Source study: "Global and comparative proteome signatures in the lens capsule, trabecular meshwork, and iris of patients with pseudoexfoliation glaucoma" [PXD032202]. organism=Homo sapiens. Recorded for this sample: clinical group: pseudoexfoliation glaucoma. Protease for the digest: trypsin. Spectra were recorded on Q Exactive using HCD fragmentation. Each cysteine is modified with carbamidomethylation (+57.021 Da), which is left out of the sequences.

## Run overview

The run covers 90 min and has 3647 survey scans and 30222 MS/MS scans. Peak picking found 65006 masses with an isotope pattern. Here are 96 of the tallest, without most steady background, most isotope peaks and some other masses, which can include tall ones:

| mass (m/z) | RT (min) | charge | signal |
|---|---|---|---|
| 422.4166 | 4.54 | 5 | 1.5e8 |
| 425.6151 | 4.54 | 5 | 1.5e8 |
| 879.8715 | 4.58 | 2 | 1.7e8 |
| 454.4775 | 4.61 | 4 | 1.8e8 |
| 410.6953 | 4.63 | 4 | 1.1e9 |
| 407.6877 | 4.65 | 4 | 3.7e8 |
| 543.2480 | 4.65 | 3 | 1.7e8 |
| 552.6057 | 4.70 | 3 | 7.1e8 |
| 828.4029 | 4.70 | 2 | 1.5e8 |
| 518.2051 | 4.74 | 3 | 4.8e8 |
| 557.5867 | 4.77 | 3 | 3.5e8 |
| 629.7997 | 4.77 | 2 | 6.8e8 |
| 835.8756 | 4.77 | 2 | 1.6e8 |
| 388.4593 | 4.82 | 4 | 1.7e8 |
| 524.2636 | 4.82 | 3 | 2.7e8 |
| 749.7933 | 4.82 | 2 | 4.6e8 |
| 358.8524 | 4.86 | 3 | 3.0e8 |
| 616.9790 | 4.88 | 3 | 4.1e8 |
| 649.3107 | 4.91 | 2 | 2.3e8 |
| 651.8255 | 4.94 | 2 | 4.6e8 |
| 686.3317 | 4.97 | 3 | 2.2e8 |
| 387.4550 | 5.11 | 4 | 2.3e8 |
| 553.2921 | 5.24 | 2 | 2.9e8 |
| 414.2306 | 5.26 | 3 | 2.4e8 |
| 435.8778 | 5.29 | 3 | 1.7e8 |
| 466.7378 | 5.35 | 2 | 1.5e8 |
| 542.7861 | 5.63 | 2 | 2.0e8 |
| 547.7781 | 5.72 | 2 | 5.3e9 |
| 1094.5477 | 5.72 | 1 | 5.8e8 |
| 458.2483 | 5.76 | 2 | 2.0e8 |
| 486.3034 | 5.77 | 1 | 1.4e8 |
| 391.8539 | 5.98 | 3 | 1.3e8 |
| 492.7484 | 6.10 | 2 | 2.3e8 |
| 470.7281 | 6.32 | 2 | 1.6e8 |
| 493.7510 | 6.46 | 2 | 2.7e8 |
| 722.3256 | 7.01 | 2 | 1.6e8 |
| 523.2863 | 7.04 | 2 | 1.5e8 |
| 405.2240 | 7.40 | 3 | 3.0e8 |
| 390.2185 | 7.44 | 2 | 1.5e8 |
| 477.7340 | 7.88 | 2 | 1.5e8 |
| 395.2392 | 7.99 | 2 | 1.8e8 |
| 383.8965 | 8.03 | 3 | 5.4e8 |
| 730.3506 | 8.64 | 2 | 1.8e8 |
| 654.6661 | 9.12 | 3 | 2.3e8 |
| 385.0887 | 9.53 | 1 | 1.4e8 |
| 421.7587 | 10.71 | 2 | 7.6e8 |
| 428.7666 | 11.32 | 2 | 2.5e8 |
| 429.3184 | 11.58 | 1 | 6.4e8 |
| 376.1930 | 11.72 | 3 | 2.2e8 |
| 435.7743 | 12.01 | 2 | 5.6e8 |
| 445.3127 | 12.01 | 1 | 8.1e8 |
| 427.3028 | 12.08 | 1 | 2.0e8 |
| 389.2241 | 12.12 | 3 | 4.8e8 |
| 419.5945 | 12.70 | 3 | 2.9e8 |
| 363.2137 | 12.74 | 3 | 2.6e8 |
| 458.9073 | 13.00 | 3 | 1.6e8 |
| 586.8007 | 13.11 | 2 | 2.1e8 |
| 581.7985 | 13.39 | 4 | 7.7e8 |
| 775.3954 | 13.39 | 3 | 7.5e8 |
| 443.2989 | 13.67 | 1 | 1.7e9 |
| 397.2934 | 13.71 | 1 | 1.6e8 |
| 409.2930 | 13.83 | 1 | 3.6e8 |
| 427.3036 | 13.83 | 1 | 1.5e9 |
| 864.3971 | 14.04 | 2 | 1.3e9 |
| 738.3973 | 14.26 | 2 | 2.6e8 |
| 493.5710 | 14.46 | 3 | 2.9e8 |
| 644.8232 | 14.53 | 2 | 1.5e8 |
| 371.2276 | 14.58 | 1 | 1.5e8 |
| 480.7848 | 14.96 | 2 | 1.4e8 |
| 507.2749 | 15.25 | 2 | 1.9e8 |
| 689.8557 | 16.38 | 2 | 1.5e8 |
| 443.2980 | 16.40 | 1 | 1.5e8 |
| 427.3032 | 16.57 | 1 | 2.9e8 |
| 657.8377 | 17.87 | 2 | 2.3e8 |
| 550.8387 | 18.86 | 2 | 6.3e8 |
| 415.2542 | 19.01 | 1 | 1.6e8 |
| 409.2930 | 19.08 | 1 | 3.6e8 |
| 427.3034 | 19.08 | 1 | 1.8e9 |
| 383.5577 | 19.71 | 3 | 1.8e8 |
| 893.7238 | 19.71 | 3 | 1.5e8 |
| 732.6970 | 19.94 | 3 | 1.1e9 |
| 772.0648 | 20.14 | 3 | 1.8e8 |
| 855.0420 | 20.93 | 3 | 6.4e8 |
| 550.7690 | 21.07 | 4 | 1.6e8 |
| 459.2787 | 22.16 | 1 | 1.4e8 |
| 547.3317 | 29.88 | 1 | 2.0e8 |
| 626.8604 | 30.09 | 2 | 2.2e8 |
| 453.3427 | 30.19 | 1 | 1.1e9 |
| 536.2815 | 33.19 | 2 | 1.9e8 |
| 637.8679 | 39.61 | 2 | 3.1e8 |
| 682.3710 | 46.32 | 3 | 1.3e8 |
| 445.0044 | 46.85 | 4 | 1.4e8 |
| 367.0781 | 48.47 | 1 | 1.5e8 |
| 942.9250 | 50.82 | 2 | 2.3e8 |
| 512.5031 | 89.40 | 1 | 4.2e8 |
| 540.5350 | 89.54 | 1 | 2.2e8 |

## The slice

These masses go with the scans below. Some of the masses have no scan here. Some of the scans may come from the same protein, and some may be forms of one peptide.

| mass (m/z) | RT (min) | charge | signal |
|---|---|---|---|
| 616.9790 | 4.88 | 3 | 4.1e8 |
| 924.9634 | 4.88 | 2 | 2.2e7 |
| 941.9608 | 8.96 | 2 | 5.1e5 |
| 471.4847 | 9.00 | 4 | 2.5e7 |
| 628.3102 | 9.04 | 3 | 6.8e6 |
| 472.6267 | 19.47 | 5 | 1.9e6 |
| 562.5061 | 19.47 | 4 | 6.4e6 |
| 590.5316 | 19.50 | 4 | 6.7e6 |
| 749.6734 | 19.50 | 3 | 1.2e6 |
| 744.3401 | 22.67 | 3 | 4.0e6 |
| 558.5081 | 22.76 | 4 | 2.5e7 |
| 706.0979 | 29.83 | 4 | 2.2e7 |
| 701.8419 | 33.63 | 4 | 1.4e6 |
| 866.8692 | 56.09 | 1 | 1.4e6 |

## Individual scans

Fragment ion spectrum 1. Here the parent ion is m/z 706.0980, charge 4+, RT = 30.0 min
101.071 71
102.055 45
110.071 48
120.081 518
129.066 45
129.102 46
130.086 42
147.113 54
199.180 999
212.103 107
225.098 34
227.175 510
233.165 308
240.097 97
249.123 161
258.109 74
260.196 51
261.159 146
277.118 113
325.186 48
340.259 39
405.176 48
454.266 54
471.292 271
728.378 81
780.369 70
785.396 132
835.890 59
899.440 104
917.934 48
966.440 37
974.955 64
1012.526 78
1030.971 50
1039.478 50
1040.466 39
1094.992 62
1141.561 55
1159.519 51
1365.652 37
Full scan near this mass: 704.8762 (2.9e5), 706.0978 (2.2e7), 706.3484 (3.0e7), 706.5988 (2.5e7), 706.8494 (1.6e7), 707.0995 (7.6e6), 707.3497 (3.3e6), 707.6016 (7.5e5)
What each peak is:
199.180: a2
120.081: imm F
227.175: b2
233.165: int IF-CO
471.292: y4
249.123: int FE-CO
261.159: int IF
785.396: y7
277.118: int FE
212.103: int PN
899.440: y8
240.097: int EQ-H2O
728.378: y6
1012.526: y9
258.109: int EQ
101.071: imm Q
780.369: y14++
974.955: y17++
1094.992: y19-NH3++
835.890: y15-NH3++
1141.561: y10
454.266: y4-NH3
147.113: y1
1159.519: y20-NH3++
260.196: y2
1030.971: y18-NH3++
1039.478: y18++
110.071: imm H
917.934: y16++
325.186: int PNL
405.176: int FEQ
129.102: y1-H2O
102.055: imm E
130.086: y1-NH3
340.259: b3
966.440: y17-NH3++
1365.652: y12
225.098: int HS
Peptide matches:
- IIIFEQENFQGHSHELNGPCPNLK: 99%

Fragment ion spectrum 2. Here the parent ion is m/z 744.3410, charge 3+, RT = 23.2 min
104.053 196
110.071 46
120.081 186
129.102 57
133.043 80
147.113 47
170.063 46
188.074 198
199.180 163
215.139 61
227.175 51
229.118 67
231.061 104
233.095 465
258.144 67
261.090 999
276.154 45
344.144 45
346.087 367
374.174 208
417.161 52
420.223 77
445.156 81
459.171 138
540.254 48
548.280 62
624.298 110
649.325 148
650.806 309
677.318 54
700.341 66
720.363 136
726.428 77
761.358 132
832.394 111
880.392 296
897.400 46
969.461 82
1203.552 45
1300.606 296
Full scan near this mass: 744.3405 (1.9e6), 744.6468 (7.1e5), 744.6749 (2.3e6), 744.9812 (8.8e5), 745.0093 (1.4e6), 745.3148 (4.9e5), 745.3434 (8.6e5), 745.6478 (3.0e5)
What each peak is:
261.090: b2
233.095: a2
346.087: int DDD
650.806: y11++
1300.606: y11
374.174: b3
104.053: imm M
120.081: imm F
199.180: int II-CO
459.171: int IDDD
761.358: y6
832.394: y7
624.298: y5
231.061: int DD
969.461: y8
445.156: int DDDV
229.118: int ID
258.144: y2-H2O
700.341: y12++
129.102: y1-H2O
677.318: int PSFHAH
227.175: int II
540.254: int PSFHA
147.113: y1
110.071: imm H
344.144: int IDD
1203.552: y10
276.154: y2
Peptide matches:
- MEIIDDDVPSFHAHGYQEK: 99%
Likely co-fragmented peptide: DGFGASGSCEVDAVCATQSGTR, charge 3, m/z 744.65; its peaks: y5 548.280, y6 649.325, y7 720.363, y8 880.392

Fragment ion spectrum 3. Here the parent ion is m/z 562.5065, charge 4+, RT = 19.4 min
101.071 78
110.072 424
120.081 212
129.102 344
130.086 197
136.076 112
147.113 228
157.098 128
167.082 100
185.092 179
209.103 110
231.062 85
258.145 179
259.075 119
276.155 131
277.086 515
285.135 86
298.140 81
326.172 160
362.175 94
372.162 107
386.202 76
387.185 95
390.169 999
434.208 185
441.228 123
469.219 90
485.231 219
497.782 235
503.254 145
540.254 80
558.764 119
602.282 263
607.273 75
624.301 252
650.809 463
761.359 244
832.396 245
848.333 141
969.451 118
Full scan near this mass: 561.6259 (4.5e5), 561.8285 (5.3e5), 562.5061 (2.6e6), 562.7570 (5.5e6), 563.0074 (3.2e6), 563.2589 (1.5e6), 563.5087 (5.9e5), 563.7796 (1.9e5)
Relative to scan 2, the neutral mass is about 16.00 Da heavier. The peaks in common include that scan's y1, y2, y5, y6, y7, y8 and y11++. Moved by the same mass: scan 2's b2 to 277.086, b3 to 390.169.
What each peak is:
390.169: b3
277.086: b2
650.809: y11++
110.072: imm H
129.102: y1-H2O
602.282: y10++
624.301: y5
832.396: y7
761.359: y6
147.113: y1
485.231: y8++
120.081: imm F
130.086: y1-NH3
434.208: y11+++
258.145: y2-H2O
185.092: int PS
326.172: b3-CH4SO
503.254: b4
848.333: b7
276.155: y2
157.098: int PS-CO
558.764: y9++
259.075: b2-H2O
969.451: y8
136.076: imm Y
209.103: int HA
372.162: b3-H2O
167.082: int PS-H2O
387.185: y3-NH3
362.175: a3
469.219: int PSFH
285.135: int FH
231.062: int DD
540.254: int PSFHA
101.071: imm Q
386.202: y3-H2O
607.273: y5-NH3
Peptide matches:
- M[Oxidation]EIIDDDVPSFHAHGYQEK: 99%

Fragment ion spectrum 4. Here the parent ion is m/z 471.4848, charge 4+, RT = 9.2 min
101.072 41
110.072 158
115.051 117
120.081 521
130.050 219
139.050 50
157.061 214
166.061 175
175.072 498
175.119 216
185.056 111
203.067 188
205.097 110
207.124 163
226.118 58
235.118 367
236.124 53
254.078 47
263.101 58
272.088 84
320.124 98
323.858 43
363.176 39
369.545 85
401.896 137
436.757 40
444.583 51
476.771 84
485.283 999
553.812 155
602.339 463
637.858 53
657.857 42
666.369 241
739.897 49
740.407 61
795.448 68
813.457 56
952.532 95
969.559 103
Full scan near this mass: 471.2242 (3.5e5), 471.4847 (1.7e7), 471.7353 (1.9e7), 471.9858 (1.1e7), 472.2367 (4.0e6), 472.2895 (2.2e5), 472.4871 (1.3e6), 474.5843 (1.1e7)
What each peak is:
485.283: y8++
120.081: imm F
175.072: a2
602.339: y10++
235.118: int PH
666.369: y12++
175.119: y1
203.067: b2
207.124: int PH-CO
110.072: imm H
553.812: y9++
401.896: y10+++
185.056: b2-H2O
205.097: int FG
969.559: y8
320.124: int DFG
952.532: y8-NH3
369.545: y9+++
272.088: b3-H2O
476.771: y8-NH3++
226.118: int PQ
263.101: int DF
637.858: y11++
444.583: y12+++
739.897: y13++
323.858: y8+++
657.857: y12-NH3++
101.072: imm Q
436.757: y7++
363.176: int HPQ
Peptide matches:
- DSSDFGAPHPQVQSVRR: 99%

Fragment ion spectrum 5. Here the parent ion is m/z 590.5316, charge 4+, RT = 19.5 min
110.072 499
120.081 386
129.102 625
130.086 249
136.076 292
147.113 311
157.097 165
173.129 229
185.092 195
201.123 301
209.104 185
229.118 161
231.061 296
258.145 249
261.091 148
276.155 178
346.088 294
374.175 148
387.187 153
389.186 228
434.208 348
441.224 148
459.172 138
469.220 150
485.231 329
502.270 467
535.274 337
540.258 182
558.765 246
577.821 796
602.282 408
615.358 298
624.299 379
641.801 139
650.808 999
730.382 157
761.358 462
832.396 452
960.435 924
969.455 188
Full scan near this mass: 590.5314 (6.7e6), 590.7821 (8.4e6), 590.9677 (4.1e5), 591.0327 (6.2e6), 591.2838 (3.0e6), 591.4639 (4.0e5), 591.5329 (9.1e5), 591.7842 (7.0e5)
Compared with scan 2, this peptide measures about 128.10 Da heavier. Recurring here: that scan's y1, y2, y5, y6, y7, y8 and y11++. Shifted by that mass: scan 2's b2 to 389.186 (b3 here), b3 to 502.270 (b4 here).
What each peak is:
650.808: y11++
960.435: b8
129.102: y1-H2O
110.072: imm H
502.270: b4
761.358: y6
832.396: y7
602.282: y10++
120.081: imm F
624.299: y5
434.208: y11+++
485.231: y8++
147.113: y1
201.123: int ID-CO
615.358: b5
231.061: int DD
346.088: int DDD
136.076: imm Y
130.086: y1-NH3
258.145: y2-H2O
558.765: y9++
389.186: b3
185.092: int PS
969.455: y8
209.104: int HA
540.258: int PSFHA
276.155: y2
157.097: int PS-CO
229.118: int ID
730.382: b6
387.187: y3-NH3
469.220: int PSFH
261.091: int ME
374.175: int MEI
641.801: y11-H2O++
459.172: int IDDD
Peptide matches:
- KMEIIDDDVPSFHAHGYQEK: 99%

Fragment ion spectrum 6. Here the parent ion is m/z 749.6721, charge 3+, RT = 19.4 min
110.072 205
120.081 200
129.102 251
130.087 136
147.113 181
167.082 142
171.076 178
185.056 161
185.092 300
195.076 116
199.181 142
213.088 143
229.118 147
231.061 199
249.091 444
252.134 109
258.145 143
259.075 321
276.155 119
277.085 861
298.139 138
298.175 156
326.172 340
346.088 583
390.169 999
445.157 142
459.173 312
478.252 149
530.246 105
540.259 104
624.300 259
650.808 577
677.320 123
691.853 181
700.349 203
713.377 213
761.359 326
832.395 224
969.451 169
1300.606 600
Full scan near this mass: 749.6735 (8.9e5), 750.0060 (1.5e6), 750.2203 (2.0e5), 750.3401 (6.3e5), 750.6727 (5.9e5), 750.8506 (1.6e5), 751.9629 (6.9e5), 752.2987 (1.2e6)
The same neutral mass as scan 3, in a different charge state and at about the same time. Recurring here: scan 3's b3, y1, y2, y5, y6, y7, y8 and y11++.
What each peak is:
390.169: b3
277.085: b2
1300.606: y11
346.088: int DDD
650.808: y11++
249.091: a2
326.172: b3-CH4SO
761.359: y6
259.075: b2-H2O
459.173: int IDDD
185.092: int PS
624.300: y5
129.102: y1-H2O
832.395: y7
110.072: imm H
700.349: y12++
120.081: imm F
231.061: int DD
147.113: y1
969.451: y8
229.118: int ID
213.088: b2-CH4SO
258.145: y2-H2O
445.157: int DDDV
167.082: int PS-H2O
130.087: y1-NH3
677.320: int PSFHAH
276.155: y2
540.259: int PSFHA
Peptide matches:
- M[Oxidation]EIIDDDVPSFHAHGYQEK: 99%

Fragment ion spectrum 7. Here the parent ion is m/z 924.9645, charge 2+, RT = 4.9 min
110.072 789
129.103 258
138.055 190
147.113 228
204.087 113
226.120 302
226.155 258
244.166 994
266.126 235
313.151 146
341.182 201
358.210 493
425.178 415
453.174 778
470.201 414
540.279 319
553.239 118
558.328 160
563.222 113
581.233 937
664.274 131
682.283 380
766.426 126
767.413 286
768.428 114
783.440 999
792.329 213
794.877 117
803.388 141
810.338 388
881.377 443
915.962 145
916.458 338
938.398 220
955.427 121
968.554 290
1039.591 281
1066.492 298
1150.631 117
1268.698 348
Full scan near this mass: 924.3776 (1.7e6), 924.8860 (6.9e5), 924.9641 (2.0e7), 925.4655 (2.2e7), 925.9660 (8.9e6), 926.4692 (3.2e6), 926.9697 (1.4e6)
What each peak is:
783.440: y7
244.166: y2
581.233: b5
110.072: imm H
453.174: b4
358.210: y3
881.377: b8
425.178: a4
810.338: b7
682.283: b6
1268.698: y12
916.458: prec-NH3++
540.279: int PQSLN
226.120: int PQ
1066.492: b10
968.554: y9
767.413: y14++
1039.591: y10
129.103: y1-H2O
226.155: y2-H2O
266.126: int HQ
147.113: y1
938.398: b9
792.329: b7-H2O
341.182: y3-NH3
558.328: y5
313.151: int PQS
915.962: prec-H2O++
803.388: b15++
664.274: b6-H2O
553.239: a5
794.877: b15-NH3++
1150.631: y11-NH3
563.222: b5-H2O
Peptide matches:
- [Acetyl]-ASDHQTQAGKPQSLNPK: 99%

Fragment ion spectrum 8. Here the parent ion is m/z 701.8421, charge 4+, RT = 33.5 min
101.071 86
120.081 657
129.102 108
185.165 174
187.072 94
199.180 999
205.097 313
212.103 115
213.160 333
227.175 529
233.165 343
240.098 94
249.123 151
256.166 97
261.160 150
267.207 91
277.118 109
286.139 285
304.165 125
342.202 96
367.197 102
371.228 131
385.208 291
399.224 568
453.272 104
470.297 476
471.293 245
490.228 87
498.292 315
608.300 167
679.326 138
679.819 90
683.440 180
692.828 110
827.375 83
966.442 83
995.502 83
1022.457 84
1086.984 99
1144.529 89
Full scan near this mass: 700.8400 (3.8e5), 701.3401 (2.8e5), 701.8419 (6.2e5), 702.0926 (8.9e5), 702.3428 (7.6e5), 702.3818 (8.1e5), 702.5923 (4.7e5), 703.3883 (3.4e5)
What each peak is:
199.180: a2
120.081: imm F
227.175: b2
471.293: y4
129.102: y1-H2O
101.071: imm Q
1022.457: y18-NH3++
827.375: y15-NH3++
966.442: y17++
995.502: y9
Peptide matches:
- IIIFEQENFQGHSHELN[Ammonia-loss]GPCPNLK: 30%
- IIIFEQEN[Ammonia-loss]FQGHSHELNGPCPNLK: 5%

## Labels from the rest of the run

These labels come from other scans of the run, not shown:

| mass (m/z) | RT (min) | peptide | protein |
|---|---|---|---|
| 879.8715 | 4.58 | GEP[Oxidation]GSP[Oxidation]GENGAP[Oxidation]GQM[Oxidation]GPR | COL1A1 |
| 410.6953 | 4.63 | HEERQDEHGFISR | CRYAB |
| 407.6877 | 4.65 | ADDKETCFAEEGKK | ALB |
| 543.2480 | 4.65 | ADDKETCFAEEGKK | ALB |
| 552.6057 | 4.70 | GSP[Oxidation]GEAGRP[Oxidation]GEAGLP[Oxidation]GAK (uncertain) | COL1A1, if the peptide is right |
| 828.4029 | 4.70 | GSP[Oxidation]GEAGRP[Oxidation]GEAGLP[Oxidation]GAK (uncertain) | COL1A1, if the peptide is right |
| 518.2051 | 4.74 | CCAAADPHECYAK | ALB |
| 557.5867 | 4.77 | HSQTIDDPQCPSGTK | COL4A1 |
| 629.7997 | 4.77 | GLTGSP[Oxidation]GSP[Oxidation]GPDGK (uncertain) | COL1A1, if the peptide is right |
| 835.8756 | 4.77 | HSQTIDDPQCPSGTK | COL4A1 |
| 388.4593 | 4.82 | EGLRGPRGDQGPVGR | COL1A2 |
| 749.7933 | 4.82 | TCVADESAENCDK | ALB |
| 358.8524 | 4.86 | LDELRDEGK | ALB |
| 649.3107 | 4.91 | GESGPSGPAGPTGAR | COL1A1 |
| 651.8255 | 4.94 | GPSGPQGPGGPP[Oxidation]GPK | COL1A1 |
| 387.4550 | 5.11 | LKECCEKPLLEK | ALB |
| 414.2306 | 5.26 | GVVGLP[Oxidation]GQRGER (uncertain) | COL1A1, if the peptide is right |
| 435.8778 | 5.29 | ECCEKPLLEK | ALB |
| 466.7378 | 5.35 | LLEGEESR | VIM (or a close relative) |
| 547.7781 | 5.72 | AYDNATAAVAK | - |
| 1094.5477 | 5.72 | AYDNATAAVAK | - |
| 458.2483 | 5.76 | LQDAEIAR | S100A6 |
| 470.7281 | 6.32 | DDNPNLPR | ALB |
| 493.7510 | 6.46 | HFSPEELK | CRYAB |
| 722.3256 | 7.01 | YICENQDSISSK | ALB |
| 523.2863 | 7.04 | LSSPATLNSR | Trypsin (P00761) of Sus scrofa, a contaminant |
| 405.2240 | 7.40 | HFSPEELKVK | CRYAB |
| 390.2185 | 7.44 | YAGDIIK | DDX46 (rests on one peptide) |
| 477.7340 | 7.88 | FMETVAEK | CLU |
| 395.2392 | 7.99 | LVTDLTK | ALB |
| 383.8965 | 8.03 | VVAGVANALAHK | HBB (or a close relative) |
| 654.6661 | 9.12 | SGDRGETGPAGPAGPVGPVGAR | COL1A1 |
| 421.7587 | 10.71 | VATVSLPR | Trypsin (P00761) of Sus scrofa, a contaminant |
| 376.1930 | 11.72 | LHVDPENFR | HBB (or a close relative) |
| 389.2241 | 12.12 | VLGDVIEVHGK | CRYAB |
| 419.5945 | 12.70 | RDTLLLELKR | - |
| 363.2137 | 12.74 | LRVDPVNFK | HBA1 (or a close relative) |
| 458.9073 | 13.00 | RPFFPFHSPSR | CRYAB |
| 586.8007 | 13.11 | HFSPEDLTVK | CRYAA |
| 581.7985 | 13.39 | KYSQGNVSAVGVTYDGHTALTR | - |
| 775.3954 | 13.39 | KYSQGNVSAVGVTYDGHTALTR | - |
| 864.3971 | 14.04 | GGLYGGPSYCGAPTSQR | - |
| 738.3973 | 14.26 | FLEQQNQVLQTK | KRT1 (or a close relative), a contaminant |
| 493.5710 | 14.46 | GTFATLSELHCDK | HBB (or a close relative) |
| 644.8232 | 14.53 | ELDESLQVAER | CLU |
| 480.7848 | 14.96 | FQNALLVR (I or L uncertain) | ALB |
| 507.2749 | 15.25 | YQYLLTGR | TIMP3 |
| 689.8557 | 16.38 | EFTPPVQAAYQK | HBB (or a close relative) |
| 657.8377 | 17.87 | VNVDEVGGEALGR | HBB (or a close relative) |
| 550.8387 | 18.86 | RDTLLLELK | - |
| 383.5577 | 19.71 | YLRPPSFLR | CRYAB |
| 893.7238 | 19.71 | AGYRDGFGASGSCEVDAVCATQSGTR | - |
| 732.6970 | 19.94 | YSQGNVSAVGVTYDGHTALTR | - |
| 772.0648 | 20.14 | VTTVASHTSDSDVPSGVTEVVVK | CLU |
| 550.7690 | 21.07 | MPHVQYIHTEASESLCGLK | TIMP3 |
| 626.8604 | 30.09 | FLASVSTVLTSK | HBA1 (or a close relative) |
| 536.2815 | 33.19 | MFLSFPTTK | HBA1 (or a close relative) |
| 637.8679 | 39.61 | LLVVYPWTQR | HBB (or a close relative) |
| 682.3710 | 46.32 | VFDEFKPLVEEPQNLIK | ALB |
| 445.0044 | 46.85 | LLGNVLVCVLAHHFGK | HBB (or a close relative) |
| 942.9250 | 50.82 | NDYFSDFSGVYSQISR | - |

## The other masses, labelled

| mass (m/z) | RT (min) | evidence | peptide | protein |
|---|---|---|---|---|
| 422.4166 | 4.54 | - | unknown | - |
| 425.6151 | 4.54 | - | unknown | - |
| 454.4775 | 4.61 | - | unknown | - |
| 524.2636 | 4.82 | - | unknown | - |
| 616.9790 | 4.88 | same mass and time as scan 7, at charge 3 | [Acetyl]-ASDHQTQAGKPQSLNPK | CRYBB2 |
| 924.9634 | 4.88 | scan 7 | [Acetyl]-ASDHQTQAGKPQSLNPK | CRYBB2 |
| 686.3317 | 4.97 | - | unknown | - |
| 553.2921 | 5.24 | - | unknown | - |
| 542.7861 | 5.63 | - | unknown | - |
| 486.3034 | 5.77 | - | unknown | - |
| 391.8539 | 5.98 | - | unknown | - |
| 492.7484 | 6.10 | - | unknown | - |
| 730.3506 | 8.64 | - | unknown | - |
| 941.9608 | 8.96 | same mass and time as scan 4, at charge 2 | DSSDFGAPHPQVQSVRR | CRYBB2 |
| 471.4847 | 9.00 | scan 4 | DSSDFGAPHPQVQSVRR | CRYBB2 |
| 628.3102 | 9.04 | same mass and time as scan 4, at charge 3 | DSSDFGAPHPQVQSVRR | CRYBB2 |
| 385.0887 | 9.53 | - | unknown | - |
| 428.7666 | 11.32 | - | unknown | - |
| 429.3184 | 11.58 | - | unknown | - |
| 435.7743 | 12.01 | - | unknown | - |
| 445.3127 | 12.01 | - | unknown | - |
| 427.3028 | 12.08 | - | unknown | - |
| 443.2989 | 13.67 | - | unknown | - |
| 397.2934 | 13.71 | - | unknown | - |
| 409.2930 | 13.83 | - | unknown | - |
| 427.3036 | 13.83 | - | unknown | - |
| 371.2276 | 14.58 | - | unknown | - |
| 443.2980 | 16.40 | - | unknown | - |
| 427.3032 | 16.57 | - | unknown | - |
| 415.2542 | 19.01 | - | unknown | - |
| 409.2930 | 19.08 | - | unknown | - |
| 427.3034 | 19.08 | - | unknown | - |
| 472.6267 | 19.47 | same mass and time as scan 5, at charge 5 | KMEIIDDDVPSFHAHGYQEK | CRYBB2 |
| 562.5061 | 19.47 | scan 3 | M[Oxidation]EIIDDDVPSFHAHGYQEK | CRYBB2 |
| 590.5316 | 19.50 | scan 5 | KMEIIDDDVPSFHAHGYQEK | CRYBB2 |
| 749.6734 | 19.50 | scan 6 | M[Oxidation]EIIDDDVPSFHAHGYQEK | CRYBB2 |
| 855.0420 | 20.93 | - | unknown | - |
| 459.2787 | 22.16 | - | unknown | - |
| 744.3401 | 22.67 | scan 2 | MEIIDDDVPSFHAHGYQEK | CRYBB2 |
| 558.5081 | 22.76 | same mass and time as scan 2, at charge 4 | MEIIDDDVPSFHAHGYQEK | CRYBB2 |
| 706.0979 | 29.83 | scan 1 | IIIFEQENFQGHSHELNGPCPNLK | CRYBB2 |
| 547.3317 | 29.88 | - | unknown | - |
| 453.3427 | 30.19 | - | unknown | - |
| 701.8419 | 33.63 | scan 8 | IIIFEQENFQGHSHELN[Ammonia-loss]GPCPNLK (only a guess) | CRYBB2, if the peptide is right |
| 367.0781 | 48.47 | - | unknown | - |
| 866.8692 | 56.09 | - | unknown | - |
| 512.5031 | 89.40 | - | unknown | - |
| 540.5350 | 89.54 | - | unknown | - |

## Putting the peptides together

- Scans 1, 2, 3, 4, 5, 6 and 7: 5 peptides of Beta-crystallin B2 (CRYBB2, P43320). These scans cover residues 2-42, 121-140 and 173-189 of its 205 residues. Scan 8 may belong here too.